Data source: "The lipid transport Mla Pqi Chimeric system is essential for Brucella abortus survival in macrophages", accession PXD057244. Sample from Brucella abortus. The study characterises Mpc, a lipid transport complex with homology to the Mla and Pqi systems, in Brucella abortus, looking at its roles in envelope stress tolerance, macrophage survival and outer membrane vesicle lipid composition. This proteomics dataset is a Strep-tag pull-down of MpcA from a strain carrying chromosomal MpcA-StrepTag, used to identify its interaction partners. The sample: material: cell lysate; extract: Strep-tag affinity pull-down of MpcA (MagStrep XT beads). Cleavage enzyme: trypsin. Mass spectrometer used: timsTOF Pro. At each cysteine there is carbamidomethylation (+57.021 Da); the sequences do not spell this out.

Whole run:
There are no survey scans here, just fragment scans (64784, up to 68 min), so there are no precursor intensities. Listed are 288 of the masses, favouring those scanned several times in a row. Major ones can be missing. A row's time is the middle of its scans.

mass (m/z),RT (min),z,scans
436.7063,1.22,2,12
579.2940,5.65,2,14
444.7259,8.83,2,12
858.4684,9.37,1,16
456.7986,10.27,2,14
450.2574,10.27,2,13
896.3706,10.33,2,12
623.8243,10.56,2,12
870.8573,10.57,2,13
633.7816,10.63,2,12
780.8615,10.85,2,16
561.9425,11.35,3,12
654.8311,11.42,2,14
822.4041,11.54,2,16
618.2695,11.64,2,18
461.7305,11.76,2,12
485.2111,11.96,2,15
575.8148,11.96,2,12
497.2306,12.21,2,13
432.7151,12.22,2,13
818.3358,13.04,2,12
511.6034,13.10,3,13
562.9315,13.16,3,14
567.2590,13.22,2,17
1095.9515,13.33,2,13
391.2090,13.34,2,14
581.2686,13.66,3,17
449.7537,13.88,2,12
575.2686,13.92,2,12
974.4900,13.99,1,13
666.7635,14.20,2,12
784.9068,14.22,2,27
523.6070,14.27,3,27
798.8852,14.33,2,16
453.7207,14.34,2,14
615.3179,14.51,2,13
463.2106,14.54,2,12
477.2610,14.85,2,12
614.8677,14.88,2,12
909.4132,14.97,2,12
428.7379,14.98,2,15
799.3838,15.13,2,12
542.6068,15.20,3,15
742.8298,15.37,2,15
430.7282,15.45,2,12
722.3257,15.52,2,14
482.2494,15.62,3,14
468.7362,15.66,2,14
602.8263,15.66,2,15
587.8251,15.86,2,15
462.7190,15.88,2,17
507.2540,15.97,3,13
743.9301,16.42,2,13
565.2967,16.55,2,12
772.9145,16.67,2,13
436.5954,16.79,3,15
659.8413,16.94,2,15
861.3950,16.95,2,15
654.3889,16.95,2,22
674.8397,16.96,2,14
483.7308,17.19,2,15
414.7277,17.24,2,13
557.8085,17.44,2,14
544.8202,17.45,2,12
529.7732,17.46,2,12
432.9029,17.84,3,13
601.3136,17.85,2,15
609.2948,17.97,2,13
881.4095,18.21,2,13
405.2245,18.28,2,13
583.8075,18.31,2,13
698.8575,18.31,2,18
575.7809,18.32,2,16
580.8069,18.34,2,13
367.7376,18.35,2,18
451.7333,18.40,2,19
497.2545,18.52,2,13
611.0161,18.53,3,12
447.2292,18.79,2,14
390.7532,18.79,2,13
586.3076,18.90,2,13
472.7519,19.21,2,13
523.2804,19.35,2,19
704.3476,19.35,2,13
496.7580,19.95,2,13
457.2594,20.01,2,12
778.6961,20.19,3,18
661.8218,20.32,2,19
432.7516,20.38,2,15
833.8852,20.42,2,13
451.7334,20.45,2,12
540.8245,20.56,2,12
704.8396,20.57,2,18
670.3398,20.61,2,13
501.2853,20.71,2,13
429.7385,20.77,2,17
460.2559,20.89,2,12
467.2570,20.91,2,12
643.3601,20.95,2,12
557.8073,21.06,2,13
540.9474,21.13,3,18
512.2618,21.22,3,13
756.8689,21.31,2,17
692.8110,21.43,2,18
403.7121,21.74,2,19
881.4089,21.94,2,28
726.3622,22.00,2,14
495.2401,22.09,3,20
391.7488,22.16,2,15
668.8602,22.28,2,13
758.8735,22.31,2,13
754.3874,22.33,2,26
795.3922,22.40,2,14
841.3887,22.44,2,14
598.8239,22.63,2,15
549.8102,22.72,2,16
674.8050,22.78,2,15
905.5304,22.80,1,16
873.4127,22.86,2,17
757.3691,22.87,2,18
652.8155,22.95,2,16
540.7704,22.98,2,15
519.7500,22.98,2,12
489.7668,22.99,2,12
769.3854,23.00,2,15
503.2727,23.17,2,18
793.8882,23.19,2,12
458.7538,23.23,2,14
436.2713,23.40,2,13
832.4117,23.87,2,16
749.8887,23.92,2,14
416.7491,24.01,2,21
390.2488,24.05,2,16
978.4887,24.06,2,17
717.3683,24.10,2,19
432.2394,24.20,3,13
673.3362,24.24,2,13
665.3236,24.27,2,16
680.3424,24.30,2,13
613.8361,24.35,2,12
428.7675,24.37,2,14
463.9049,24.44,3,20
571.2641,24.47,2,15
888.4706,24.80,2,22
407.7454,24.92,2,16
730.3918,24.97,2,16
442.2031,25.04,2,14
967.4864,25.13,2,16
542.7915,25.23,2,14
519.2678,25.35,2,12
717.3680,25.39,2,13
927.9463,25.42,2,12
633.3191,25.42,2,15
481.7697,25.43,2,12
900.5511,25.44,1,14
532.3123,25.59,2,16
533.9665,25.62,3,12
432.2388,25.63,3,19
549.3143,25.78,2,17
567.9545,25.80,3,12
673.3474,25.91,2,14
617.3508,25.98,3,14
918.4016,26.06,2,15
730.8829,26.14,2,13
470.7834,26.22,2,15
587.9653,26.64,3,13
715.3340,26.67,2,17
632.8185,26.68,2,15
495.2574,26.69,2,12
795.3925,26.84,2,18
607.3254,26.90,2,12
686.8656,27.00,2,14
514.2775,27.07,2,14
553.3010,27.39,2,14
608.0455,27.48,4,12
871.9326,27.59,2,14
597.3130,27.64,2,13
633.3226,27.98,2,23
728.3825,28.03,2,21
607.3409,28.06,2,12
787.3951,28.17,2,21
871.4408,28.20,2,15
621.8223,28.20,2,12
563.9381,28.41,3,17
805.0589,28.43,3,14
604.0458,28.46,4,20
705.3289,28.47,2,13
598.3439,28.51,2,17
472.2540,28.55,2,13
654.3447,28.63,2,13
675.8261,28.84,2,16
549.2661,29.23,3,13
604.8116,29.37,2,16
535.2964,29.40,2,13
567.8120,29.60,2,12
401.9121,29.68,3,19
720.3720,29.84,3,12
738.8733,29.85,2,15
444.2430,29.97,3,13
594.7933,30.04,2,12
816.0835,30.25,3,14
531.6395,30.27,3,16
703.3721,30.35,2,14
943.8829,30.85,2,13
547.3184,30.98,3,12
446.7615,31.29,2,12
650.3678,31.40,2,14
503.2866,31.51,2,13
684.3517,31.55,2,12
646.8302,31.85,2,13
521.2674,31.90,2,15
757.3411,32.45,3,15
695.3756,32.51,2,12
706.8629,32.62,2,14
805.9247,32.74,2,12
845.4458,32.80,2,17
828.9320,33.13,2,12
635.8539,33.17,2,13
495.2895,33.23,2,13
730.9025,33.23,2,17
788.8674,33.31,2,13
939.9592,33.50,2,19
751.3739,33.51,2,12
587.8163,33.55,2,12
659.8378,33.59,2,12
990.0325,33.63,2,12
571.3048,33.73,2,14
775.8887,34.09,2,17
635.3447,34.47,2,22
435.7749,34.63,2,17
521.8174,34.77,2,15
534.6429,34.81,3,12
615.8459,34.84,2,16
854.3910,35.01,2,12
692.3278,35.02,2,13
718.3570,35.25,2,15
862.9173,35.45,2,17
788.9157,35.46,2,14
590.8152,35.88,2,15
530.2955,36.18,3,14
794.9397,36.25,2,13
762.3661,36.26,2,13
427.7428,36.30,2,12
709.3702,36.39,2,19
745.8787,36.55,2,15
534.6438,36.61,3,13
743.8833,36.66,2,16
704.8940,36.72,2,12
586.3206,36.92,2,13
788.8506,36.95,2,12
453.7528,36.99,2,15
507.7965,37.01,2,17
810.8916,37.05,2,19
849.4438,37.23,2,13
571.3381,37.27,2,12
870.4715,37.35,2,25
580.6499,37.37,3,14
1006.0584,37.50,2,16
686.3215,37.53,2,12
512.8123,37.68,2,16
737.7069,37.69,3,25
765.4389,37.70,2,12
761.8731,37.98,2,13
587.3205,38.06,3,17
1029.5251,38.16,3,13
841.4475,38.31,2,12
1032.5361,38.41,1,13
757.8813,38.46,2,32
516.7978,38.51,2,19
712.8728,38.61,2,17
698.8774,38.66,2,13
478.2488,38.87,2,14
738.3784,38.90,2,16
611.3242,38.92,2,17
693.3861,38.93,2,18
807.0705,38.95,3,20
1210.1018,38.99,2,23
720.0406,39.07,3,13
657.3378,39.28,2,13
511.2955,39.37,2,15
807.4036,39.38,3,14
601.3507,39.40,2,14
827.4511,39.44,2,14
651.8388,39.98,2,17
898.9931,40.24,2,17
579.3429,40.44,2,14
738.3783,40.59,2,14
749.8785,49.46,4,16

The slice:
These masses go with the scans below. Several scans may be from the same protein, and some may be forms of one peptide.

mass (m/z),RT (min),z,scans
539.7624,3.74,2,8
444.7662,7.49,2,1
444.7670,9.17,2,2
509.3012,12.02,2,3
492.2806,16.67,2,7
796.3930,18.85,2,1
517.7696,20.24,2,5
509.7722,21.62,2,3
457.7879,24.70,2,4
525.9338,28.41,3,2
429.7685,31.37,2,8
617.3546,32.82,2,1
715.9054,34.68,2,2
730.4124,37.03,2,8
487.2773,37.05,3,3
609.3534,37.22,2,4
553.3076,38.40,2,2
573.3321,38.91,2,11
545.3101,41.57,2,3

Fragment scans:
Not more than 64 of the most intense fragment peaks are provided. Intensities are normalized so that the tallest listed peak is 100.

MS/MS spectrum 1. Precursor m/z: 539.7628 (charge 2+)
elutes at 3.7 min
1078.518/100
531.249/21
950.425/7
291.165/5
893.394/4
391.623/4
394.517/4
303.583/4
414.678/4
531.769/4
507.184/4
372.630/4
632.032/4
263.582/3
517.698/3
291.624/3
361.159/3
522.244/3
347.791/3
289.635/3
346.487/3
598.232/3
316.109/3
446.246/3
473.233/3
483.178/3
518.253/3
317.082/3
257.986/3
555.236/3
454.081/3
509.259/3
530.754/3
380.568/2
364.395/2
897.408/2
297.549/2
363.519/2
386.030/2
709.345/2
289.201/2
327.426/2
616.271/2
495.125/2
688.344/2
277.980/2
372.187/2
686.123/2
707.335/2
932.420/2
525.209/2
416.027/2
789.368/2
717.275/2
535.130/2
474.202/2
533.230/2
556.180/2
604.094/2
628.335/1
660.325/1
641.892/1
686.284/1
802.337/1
Rank 1: KGGETWEGSK
P(correct): 99%
Ion assignments: precursor at 1078.518, precursor-NH3^2 at 531.249, y9 at 950.425, y3 at 291.165, y8 at 893.394, b8-NH3^2 at 414.678, b5 at 473.233, precursor-H2O^2 at 530.754, b4 at 372.187, y6 at 707.335, b9 at 932.420

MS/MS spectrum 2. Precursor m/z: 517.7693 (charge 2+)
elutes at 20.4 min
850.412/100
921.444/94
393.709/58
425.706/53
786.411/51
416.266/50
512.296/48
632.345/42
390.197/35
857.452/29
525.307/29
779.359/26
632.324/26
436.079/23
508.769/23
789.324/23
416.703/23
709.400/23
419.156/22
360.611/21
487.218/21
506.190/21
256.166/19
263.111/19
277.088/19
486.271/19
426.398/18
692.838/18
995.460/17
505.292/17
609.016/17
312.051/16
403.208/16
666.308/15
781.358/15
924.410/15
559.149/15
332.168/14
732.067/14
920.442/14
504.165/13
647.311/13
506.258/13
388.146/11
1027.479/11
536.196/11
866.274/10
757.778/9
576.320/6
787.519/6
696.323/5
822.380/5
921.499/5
Rank 1: IAAM[+15.9949]ESAGIR
P(correct): 99%
Ion assignments: y8 at 850.412, y9 at 921.444, y8-CH4SO^2 at 393.709, y8^2 at 425.706, y8-CH4SO at 786.411, y4 at 416.266, y6 at 632.345, y9-CH4SO at 857.452, y7 at 779.359, precursor-H2O^2 at 508.769, y8-H2O^2 at 416.703, b3 at 256.166, y5-NH3 at 486.271, b4 at 403.208

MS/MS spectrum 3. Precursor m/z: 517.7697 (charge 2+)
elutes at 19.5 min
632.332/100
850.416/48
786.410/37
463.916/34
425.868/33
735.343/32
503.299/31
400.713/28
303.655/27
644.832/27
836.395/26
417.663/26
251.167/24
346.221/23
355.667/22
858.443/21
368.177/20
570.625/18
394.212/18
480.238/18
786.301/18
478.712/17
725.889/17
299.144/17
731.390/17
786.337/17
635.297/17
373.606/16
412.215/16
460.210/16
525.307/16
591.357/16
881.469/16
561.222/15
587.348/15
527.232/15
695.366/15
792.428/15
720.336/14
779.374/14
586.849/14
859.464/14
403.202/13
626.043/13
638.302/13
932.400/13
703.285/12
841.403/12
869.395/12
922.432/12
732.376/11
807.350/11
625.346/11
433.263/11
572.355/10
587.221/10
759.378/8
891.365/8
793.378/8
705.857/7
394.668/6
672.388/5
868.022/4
The same precursor as scan 2. Recurring here: scan 2's b4, y6, y7 and y8.
Rank 1: IAAM[+15.9949]ESAGIR
P(correct): 90%
Ion assignments: y6 at 632.332, y8 at 850.416, y8-CH4SO at 786.410, y5 at 503.299, y7 at 779.374, b4 at 403.202

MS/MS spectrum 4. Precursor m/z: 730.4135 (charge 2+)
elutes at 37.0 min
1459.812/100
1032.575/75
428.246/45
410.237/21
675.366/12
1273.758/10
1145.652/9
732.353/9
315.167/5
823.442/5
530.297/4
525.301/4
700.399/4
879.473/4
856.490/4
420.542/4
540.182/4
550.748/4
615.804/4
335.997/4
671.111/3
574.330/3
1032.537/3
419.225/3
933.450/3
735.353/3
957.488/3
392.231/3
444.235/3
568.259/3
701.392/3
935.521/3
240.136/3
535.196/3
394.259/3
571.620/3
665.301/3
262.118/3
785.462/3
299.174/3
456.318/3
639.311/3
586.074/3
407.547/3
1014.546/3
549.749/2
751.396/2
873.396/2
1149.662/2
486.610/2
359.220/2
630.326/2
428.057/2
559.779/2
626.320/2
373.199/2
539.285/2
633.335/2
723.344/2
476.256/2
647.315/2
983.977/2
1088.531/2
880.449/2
Rank 1: GEKLPIFATVAEGK
P(correct): 90%
Ion assignments: precursor at 1459.812, y10 at 1032.575, b4 at 428.246, b4-H2O at 410.237, y7 at 675.366, y12 at 1273.758, y11 at 1145.652, b3 at 315.167, internal-PIFAT at 530.297, b5 at 525.301, b8 at 856.490, y9 at 935.521, b7 at 785.462, y10-H2O at 1014.546

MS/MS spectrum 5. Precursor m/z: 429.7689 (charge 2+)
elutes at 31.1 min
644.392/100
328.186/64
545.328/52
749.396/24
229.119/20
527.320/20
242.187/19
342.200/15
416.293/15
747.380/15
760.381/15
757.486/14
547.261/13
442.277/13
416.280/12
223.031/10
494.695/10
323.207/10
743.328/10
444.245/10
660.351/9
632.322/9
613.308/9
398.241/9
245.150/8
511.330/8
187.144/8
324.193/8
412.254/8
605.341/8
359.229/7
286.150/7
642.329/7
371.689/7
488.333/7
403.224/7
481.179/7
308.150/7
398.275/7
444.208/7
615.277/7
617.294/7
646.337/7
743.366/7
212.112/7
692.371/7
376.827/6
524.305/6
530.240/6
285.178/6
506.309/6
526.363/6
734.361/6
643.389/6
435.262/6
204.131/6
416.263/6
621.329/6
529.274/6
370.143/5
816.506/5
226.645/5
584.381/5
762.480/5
Rank 1: TLVEVLKG
P(correct): 99%
Ion assignments: y6 at 644.392, internal-VEV at 328.186, y5 at 545.328, y5-H2O at 527.320, internal-LVE at 342.200, y7 at 757.486, y4 at 416.280, a2 at 187.144, y4-H2O at 398.275, b5-H2O at 524.305, y2 at 204.131

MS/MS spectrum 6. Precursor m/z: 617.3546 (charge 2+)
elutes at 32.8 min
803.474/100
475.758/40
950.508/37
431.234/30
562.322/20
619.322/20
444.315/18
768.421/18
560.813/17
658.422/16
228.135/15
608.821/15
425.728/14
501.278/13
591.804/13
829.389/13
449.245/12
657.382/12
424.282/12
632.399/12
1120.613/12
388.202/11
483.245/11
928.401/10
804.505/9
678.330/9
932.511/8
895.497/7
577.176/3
Rank 1: IGIM[+15.9949]PGNIFKK
P(correct): 90%
Ion assignments: y7 at 803.474, y8^2 at 475.758, y8 at 950.508, b4 at 431.234, y10^2 at 560.813, internal-NI at 228.135, y10 at 1120.613, b9-CH4SO at 895.497

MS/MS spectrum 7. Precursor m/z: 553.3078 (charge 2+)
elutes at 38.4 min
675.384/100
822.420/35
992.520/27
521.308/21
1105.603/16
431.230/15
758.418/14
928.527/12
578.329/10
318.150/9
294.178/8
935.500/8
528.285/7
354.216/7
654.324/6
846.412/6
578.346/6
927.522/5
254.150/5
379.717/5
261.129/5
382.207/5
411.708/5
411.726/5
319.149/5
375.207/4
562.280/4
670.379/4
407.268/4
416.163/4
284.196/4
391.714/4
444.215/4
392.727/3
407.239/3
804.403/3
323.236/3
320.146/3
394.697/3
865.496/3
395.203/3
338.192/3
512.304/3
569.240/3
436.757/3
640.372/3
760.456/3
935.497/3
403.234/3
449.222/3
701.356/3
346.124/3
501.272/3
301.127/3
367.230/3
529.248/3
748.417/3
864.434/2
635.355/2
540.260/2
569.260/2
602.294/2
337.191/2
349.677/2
Compared with scan 6, this peptide measures about 128.09 Da lighter. The peaks in common include that scan's b4. Shifted by that mass, divided by the ion's charge: that scan's y7 to 675.384 (y6 here), y8 to 822.420 (y7 here), y8^2 to 411.708 (y7^2 here), y10 to 992.520 (y9 here).
Rank 1: IGIM[+15.9949]PGNIFK
P(correct): 99%
Ion assignments: y6 at 675.384, y7 at 822.420, y9 at 992.520, y4 at 521.308, precursor at 1105.603, b4 at 431.230, y7-CH4SO at 758.418, y9-CH4SO at 928.527, y5 at 578.329, internal-GIM[+15.9949] at 318.150, y2 at 294.178, y8 at 935.500, b5 at 528.285, internal-PGNI at 382.207, y7^2 at 411.708, y3 at 407.268, b3 at 284.196, y6^2 at 338.192, a4 at 403.234

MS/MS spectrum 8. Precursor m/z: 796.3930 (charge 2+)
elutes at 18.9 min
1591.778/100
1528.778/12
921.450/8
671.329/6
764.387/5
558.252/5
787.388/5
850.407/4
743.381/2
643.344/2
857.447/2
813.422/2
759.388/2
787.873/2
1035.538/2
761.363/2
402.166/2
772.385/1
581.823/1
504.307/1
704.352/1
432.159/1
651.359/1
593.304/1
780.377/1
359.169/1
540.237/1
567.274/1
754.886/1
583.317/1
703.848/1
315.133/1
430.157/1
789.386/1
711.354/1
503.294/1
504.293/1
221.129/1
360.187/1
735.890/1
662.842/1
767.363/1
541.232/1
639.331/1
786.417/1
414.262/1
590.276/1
Against scan 2, this peptide measures about 557.25 Da heavier. Recurring here: that scan's y8 and y9. Moved by the same mass: that scan's b3 to 813.422 (b9 here).
Rank 1: GGAEDKIAAM[+15.9949]ESAGIR
P(correct): 99%
Ion assignments: precursor at 1591.778, y9 at 921.450, b7 at 671.329, b6 at 558.252, precursor-H2O^2 at 787.388, y8 at 850.407, a7 at 643.344, y9-CH4SO at 857.447, b9 at 813.422, precursor-NH3^2 at 787.873, y7-H2O at 761.363, a5 at 402.166, y11^2 at 581.823, y13^2 iso1 at 704.352, b6-H2O at 540.237, y13^2 at 703.848, b4 at 315.133, b5 at 430.157, y5 at 503.294, b6-NH3 at 541.232, y12^2 at 639.331, y8-CH4SO at 786.417

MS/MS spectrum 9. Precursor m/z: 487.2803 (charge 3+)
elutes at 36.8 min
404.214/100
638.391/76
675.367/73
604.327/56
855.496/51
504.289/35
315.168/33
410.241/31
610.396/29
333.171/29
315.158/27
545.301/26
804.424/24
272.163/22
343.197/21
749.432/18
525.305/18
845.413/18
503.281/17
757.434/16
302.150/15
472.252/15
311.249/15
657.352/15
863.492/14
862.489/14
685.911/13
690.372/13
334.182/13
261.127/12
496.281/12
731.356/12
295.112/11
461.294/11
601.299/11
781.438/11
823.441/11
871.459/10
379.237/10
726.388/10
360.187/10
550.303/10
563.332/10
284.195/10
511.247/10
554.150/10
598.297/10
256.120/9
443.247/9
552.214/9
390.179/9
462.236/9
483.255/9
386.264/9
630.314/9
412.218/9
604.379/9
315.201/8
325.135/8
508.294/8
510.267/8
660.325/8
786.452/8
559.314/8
Same neutral mass as scan 4, in a different charge state and at about the same time. The peaks in common include that scan's b3, b5 and y7.
Rank 1: GEKLPIFATVAEGK
P(correct): 99%
Ion assignments: y4 at 404.214, b6 at 638.391, y7 at 675.367, y6 at 604.327, b3 at 315.168, b4-H2O at 410.241, a6 at 610.396, y3 at 333.171, y8-H2O at 804.424, internal-ATV at 272.163, internal-ATVA at 343.197, b5 at 525.305, y5 at 503.281, b13^2 at 657.352

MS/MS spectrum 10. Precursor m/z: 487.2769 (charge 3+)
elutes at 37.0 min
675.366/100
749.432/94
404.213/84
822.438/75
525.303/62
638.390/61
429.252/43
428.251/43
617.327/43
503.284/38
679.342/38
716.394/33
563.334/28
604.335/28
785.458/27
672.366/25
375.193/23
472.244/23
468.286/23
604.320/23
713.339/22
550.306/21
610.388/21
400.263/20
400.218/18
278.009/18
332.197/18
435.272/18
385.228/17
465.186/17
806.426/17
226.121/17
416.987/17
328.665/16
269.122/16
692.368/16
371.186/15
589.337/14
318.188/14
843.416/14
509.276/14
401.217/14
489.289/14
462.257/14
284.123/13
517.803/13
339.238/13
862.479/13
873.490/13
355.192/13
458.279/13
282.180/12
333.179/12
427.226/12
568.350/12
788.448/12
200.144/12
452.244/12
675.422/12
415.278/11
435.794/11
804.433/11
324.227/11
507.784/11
Same neutral mass as scan 4, at another charge and at about the same time. The peaks in common include scan 4's b4, b5, b7 and y7.
Rank 1: GEKLPIFATVAEGK
P(correct): 99%
Ion assignments: y7 at 675.366, y4 at 404.213, y8 at 822.438, b5 at 525.303, b6 at 638.390, internal-PIFA at 429.252, b4 at 428.251, y5 at 503.284, y6 at 604.335, b7 at 785.458, internal-EKLP at 468.286, internal-IFA at 332.197, internal-KLP at 339.238, y3 at 333.179, y8-H2O at 804.433, internal-LPI at 324.227, y10-H2O^2 at 507.784

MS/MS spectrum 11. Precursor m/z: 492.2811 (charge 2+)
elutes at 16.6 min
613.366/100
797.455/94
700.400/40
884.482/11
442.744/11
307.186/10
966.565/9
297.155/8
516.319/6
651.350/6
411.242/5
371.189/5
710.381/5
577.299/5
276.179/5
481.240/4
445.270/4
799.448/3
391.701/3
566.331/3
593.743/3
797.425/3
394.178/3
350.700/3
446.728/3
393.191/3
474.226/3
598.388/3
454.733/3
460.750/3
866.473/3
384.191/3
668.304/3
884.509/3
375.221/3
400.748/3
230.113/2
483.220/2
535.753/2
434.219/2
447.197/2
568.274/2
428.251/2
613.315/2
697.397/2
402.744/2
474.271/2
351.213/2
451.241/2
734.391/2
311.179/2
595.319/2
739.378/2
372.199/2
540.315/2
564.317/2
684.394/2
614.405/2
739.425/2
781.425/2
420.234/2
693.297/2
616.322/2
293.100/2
Rank 1: VSPSPAQLGK
P(correct): 99%
Ion assignments: y6 at 613.366, y8 at 797.455, y7 at 700.400, y9 at 884.482, y9^2 at 442.744, y6^2 at 307.186, internal-PAQ at 297.155, y5 at 516.319, b4 at 371.189, internal-PSPAQ at 481.240, y4 at 445.270, y7^2 at 350.700, y9-H2O at 866.473, y4-NH3 at 428.251

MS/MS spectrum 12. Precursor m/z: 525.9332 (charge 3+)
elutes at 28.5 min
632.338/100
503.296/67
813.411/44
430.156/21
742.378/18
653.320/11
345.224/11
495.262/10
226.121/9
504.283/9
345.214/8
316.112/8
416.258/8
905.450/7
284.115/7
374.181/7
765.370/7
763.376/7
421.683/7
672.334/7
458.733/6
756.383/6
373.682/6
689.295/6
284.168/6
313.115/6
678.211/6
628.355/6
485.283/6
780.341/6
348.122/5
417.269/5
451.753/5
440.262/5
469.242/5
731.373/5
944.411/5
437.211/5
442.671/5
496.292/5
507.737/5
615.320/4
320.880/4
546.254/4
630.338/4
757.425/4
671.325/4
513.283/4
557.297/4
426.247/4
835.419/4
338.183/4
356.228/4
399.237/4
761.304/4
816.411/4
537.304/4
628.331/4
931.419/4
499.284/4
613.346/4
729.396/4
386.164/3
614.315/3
Relative to scan 8, the neutral mass is about 15.99 Da lighter. Shared peaks include that scan's b5, b7, b9 and y5. Moved by the same mass: scan 8's y9 to 905.450.
Rank 1: GGAEDKIAAMESAGIR
P(correct): 99%
Ion assignments: y6 at 632.338, y5 at 503.296, b9 at 813.411, b5 at 430.156, b8 at 742.378, b7-H2O at 653.320, y3 at 345.224, internal-AED at 316.112, y4 at 416.258, y9 at 905.450, y7 at 763.376, y7-NH3^2 at 373.682, y5-H2O at 485.283, internal-MES at 348.122, y14^2 at 731.373, b7 at 671.325, y4-NH3 at 399.237, y8-H2O at 816.411, y6-H2O at 614.315

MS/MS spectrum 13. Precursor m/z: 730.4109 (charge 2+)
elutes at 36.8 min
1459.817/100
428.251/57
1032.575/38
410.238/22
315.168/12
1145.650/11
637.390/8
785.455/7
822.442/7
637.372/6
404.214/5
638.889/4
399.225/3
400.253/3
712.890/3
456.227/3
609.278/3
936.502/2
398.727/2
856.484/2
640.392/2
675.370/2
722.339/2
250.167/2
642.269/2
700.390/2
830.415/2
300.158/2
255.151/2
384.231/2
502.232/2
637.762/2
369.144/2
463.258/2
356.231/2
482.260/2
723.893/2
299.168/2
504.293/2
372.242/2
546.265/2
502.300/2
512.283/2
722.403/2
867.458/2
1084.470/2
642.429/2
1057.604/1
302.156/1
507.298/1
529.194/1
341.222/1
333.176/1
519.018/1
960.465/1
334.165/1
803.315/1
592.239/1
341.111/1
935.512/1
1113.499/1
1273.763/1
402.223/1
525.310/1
Same neutral mass as scan 10, at another charge and at about the same time. The peaks in common include scan 10's b4, b5, b7, y3, y4, y7 and y8.
Rank 1: GEKLPIFATVAEGK
P(correct): 99%
Ion assignments: precursor at 1459.817, b4 at 428.251, y10 at 1032.575, b4-H2O at 410.238, b3 at 315.168, y11 at 1145.650, b7 at 785.455, y8 at 822.442, y12^2 at 637.372, y4 at 404.214, a4 at 400.253, b8 at 856.484, y7 at 675.370, internal-VAE at 300.158, b7-H2O^2 at 384.231, b5-H2O at 507.298, y3 at 333.176, y9 at 935.512, y12 at 1273.763, b5 at 525.310

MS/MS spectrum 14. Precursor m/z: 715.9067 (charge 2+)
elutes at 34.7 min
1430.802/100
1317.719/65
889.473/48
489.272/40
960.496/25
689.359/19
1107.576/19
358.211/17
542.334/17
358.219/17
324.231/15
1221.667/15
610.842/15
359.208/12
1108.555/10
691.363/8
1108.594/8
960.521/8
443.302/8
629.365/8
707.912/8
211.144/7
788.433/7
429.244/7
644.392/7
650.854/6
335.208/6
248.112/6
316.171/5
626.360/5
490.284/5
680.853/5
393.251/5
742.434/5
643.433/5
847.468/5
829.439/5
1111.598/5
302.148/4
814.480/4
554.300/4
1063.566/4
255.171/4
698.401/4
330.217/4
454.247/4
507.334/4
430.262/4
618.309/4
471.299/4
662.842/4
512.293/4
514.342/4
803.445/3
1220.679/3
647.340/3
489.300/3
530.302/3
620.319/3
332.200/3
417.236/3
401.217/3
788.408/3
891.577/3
Rank 1: LPIFATVAEGKER
P(correct): 99%
Ion assignments: precursor at 1430.802, y12 at 1317.719, y8 at 889.473, y4 at 489.272, y6 at 689.359, y10 at 1107.576, internal-PIF at 358.211, b5 at 542.334, b3 at 324.231, y11^2 at 610.842, y9 at 960.521, a4 at 443.302, internal-PIFATV at 629.365, b2 at 211.144, y7 at 788.433, y12-NH3^2 at 650.854, y10^2 at 554.300, y5 at 618.309, b4 at 471.299, a5 at 514.342, y11 at 1220.679, internal-PIFAT at 530.302, internal-IFA at 332.200

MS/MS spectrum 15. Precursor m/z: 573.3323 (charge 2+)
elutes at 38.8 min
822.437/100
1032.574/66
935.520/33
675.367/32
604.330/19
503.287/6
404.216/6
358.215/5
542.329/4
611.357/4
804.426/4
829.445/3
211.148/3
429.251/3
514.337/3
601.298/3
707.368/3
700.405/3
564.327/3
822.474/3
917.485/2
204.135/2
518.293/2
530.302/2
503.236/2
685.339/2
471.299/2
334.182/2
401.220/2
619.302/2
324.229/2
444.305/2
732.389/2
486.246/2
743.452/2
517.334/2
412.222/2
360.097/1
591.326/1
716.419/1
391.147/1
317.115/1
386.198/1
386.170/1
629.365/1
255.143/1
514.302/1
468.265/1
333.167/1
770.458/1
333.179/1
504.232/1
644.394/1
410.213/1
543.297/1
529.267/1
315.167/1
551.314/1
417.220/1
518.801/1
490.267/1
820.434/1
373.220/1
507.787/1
Relative to scan 14, this peptide measures about 285.15 Da lighter. Shared peaks include scan 14's b2, b3, b4 and b5. Shifted by that mass: scan 14's y6 to 404.216 (y4 here), y7 to 503.287 (y5 here), y8 to 604.330 (y6 here), y9 to 675.367 (y7 here), y10 to 822.437 (y8 here).
Rank 1: LPIFATVAEGK
P(correct): 99%
Ion assignments: y8 at 822.437, y10 at 1032.574, y9 at 935.520, y7 at 675.367, y6 at 604.330, y5 at 503.287, y4 at 404.216, internal-PIF at 358.215, b5 at 542.329, y8-H2O at 804.426, b2 at 211.148, internal-PIFA at 429.251, a5 at 514.337, precursor-H2O^2 at 564.327, y2 at 204.135, internal-PIFAT at 530.302, b4 at 471.299, b3 at 324.229, y4-H2O at 386.198, internal-PIFATV at 629.365, y9^2 at 468.265, y3 at 333.179, y3-H2O at 315.167, y10-H2O^2 at 507.787

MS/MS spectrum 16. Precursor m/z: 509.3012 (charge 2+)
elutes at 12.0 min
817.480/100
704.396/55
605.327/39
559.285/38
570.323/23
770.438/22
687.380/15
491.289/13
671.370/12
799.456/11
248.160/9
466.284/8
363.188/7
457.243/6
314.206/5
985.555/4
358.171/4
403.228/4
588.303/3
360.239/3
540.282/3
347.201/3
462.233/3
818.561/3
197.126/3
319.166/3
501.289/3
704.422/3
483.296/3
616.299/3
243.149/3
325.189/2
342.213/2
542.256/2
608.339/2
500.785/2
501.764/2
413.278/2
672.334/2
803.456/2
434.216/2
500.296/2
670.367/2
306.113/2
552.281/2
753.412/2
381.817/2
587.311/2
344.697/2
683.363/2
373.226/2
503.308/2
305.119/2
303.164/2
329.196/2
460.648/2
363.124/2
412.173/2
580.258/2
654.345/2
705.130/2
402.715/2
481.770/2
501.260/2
Rank 1: SILVNKDTK
P(correct): 99%
Ion assignments: y7 at 817.480, y6 at 704.396, y5 at 605.327, b7 at 770.438, y6-NH3 at 687.380, y4 at 491.289, y7-H2O at 799.456, y2 at 248.160, y3 at 363.188, internal-VNKD at 457.243, b3 at 314.206, internal-NKD at 358.171, y5-NH3 at 588.303, precursor-NH3^2 iso1 at 501.289, internal-VNK at 342.213, precursor-NH3^2 at 500.785, b4 at 413.278, precursor-H2O^2 at 500.296, b7-NH3 at 753.412, y5-H2O at 587.311, y5^2 at 303.164

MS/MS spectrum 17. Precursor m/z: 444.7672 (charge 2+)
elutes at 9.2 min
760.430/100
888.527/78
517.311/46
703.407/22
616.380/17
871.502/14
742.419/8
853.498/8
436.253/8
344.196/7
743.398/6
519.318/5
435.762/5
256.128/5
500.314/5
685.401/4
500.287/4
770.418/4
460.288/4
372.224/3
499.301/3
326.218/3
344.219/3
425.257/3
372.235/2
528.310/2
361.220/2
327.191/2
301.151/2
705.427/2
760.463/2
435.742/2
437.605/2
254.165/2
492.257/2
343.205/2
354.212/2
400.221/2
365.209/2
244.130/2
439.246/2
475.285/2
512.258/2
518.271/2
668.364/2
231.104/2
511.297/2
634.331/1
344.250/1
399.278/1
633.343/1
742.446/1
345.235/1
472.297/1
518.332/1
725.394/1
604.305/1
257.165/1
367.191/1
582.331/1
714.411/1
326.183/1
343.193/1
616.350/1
Rank 1: KGSVGVVSR
P(correct): 99%
Ion assignments: y8 at 760.430, precursor at 888.527, y5 at 517.311, y7 at 703.407, y6 at 616.380, y8-H2O at 742.419, precursor-NH3^2 at 436.253, y3-NH3 at 344.196, y8-NH3 at 743.398, precursor-H2O^2 at 435.762, b3-NH3 at 256.128, y7-H2O at 685.401, y5-NH3 at 500.287, y4 at 460.288, b4 at 372.224, y5-H2O at 499.301, b6 at 528.310, y3 at 361.220, internal-GSVG at 301.151, y3-H2O at 343.205, b4-H2O at 354.212, internal-GSV at 244.130, b6-NH3 at 511.297, b8 at 714.411

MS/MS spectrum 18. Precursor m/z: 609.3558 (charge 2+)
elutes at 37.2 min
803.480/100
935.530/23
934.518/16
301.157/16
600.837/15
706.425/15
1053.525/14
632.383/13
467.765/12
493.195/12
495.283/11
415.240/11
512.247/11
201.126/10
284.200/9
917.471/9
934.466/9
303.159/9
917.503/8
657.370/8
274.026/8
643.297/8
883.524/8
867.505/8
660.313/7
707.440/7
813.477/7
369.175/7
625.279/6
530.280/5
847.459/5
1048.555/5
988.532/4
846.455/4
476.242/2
Compared with scan 6, this peptide measures about 16.00 Da lighter. Shared peaks include that scan's y7. Moved by the same mass, divided by the ion's charge: scan 6's b4 to 415.240, y8 to 934.518, y8^2 to 467.765.
Rank 1: IGIMPGNIFKK
P(correct): 90%
Ion assignments: y7 at 803.480, y8 at 934.518, y6 at 706.425, y5-NH3 at 632.383, y8^2 at 467.765, b4 at 415.240, b3 at 284.200, y8-NH3 at 917.503, internal-PGNIFK at 657.370

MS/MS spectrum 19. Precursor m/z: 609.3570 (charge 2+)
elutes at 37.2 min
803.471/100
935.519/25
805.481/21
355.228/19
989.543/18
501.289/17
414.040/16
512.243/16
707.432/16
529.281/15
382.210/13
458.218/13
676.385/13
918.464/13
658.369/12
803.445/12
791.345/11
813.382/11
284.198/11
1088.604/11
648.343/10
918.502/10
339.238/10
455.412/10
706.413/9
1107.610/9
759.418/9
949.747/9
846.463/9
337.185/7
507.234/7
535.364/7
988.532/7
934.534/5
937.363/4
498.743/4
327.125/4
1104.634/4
The same precursor as scan 18 and at about the same time. Shared peaks include that scan's b3, y6, y7 and y8.
Rank 1: IGIMPGNIFKK
P(correct): 99%
Ion assignments: y7 at 803.471, internal-PGNIF at 529.281, internal-PGNI at 382.210, b3 at 284.198, y6 at 706.413, y4 at 535.364, y8 at 934.534, y10 at 1104.634

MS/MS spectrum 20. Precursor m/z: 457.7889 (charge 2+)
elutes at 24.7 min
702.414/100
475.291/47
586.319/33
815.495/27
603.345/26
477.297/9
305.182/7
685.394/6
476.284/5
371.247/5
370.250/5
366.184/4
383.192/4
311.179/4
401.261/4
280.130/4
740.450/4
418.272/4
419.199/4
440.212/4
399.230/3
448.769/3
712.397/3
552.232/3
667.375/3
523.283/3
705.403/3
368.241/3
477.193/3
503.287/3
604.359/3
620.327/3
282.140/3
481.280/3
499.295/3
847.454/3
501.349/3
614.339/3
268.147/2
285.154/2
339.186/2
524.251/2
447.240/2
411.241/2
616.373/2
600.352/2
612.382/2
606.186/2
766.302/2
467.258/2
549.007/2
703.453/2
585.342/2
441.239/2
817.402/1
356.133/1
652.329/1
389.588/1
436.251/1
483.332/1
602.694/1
Rank 1: VLVQGLTGK
P(correct): 99%
Ion assignments: y7 at 702.414, y5 at 475.291, y6-NH3 at 586.319, y8 at 815.495, y6 at 603.345, y3 at 305.182, y7-NH3 at 685.394, y4 at 418.272, internal-VQG at 285.154, y6-H2O at 585.342

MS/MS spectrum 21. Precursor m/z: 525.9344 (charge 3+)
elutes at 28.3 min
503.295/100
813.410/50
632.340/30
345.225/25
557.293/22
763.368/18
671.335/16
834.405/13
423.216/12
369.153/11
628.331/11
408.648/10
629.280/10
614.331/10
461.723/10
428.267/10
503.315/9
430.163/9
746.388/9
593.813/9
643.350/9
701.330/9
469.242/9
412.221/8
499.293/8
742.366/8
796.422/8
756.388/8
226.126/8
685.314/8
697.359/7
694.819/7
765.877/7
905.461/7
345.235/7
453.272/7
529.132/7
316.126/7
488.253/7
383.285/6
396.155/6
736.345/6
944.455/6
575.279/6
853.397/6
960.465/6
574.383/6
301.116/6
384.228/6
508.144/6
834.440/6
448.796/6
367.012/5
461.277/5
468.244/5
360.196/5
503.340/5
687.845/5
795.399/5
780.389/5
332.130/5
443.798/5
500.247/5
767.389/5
Same precursor as scan 12 and at about the same time. Recurring here: scan 12's b7, b8, b9, y3, y5, y6, y7 and y9.
Rank 1: GGAEDKIAAMESAGIR
P(correct): 99%
Ion assignments: y5 at 503.295, b9 at 813.410, y6 at 632.340, y3 at 345.225, y7 at 763.368, b7 at 671.335, y8 at 834.405, y6-H2O at 614.331, b5 at 430.163, b15^2 at 701.330, b8 at 742.366, y9 at 905.461, b10 at 944.455, b9-H2O at 795.399, internal-AME at 332.130

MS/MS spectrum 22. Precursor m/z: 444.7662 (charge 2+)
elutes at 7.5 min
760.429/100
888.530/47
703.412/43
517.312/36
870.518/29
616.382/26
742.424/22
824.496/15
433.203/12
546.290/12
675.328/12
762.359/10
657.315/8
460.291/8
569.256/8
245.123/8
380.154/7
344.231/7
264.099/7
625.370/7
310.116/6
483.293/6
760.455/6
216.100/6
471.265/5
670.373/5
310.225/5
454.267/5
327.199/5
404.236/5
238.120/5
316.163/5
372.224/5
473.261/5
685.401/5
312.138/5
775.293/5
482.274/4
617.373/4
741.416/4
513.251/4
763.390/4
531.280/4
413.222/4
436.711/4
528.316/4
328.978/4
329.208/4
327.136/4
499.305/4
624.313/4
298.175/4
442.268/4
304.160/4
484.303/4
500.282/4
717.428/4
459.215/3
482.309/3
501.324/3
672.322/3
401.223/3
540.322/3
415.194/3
The same precursor as scan 17, but 2 min earlier. The peaks in common include that scan's b4, b6, y4, y5, y6, y7 and y8.
Rank 1: KGSVGVVSR
P(correct): 99%
Ion assignments: y8 at 760.429, precursor at 888.530, y7 at 703.412, y5 at 517.312, y6 at 616.382, y8-H2O at 742.424, y4 at 460.291, y2-NH3 at 245.123, a4 at 344.231, b4 at 372.224, y7-H2O at 685.401, b6 at 528.316, y5-H2O at 499.305, y5-NH3 at 500.282

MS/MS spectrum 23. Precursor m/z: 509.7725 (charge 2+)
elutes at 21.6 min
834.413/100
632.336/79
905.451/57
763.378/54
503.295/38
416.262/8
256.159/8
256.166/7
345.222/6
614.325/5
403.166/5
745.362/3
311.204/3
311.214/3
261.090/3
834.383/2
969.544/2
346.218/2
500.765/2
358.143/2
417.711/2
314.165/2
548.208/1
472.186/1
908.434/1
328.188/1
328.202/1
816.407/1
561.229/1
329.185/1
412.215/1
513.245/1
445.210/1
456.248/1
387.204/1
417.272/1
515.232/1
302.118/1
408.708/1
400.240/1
Against scan 2, this peptide measures about 15.99 Da lighter. Recurring here: that scan's b3, y4 and y6. Moved by the same mass, divided by the ion's charge: scan 2's b4 to 387.204, y7 to 763.378, y8 to 834.413, y8^2 to 417.711, y9 to 905.451.
Rank 1: IAAMESAGIR
P(correct): 99%
Ion assignments: y8 at 834.413, y6 at 632.336, y9 at 905.451, y7 at 763.378, y5 at 503.295, y4 at 416.262, b3 at 256.166, y3 at 345.222, y6-H2O at 614.325, internal-AAME at 403.166, y7-H2O at 745.362, internal-ME at 261.090, precursor-H2O^2 at 500.765, y8^2 at 417.711, y3-NH3 at 328.202, y8-H2O at 816.407, internal-SAGI at 329.185, b4 at 387.204, y8-H2O^2 at 408.708

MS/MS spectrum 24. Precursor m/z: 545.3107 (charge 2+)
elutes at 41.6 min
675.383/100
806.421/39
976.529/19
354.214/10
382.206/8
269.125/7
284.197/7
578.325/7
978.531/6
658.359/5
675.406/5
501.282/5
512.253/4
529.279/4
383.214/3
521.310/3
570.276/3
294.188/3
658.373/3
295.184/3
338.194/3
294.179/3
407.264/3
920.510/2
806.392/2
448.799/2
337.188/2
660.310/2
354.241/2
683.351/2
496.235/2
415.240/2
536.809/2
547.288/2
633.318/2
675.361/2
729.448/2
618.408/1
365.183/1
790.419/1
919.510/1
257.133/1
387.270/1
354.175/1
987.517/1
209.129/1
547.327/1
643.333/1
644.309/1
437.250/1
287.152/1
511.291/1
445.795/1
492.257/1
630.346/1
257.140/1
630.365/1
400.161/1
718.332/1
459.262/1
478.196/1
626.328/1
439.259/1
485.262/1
Compared with scan 7, this peptide measures about 15.99 Da lighter. The peaks in common include that scan's b3, y2, y3, y4, y5, y6 and y6^2. Moved by the same mass: scan 7's b4 to 415.240, y7 to 806.421, y8 to 919.510, y9 to 976.529.
Rank 1: IGIMPGNIFK
P(correct): 99%
Ion assignments: y6 at 675.383, y7 at 806.421, y9 at 976.529, internal-PGNI at 382.206, internal-PGN at 269.125, b3 at 284.197, y5 at 578.325, y6-NH3 at 658.359, internal-PGNIF at 529.279, y4 at 521.310, y6^2 at 338.194, y2 at 294.179, y3 at 407.264, b7 at 683.351, b4 at 415.240, y8 at 919.510, internal-MPGN at 400.161

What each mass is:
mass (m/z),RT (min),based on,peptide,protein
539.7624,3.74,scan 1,KGGETWEGSK,sucD
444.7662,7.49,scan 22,KGSVGVVSR,sucD
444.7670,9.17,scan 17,KGSVGVVSR,sucD
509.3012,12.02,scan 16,SILVNKDTK,sucD
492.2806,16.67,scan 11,VSPSPAQLGK,sucD
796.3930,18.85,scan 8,GGAEDKIAAM[+15.9949]ESAGIR,sucD
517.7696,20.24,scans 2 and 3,IAAM[+15.9949]ESAGIR,sucD
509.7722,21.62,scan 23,IAAMESAGIR,sucD
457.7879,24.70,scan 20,VLVQGLTGK,sucD
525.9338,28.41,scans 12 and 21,GGAEDKIAAMESAGIR,sucD
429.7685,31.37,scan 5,TLVEVLKG,sucD
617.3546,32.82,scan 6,IGIM[+15.9949]PGNIFKK,sucD
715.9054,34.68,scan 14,LPIFATVAEGKER,sucD
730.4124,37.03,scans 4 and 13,GEKLPIFATVAEGK,sucD
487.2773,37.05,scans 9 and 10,GEKLPIFATVAEGK,sucD
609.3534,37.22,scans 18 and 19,IGIMPGNIFKK,sucD
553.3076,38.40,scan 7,IGIM[+15.9949]PGNIFK,sucD
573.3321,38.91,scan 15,LPIFATVAEGK,sucD
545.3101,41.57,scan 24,IGIMPGNIFK,sucD

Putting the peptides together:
- Scans 1, 2, 3, 4, 5, 6, 7, 8, 9, 10, 11, 12, 13, 14, 15, 16, 17, 18, 19, 20, 21, 22, 23 and 24: 13 peptides of Succinate--CoA ligase [ADP-forming] subunit alpha (sucD, Q57AX3). These scans cover residues 2-19, 44-69, 141-159 and 267-300 of its 300 residues.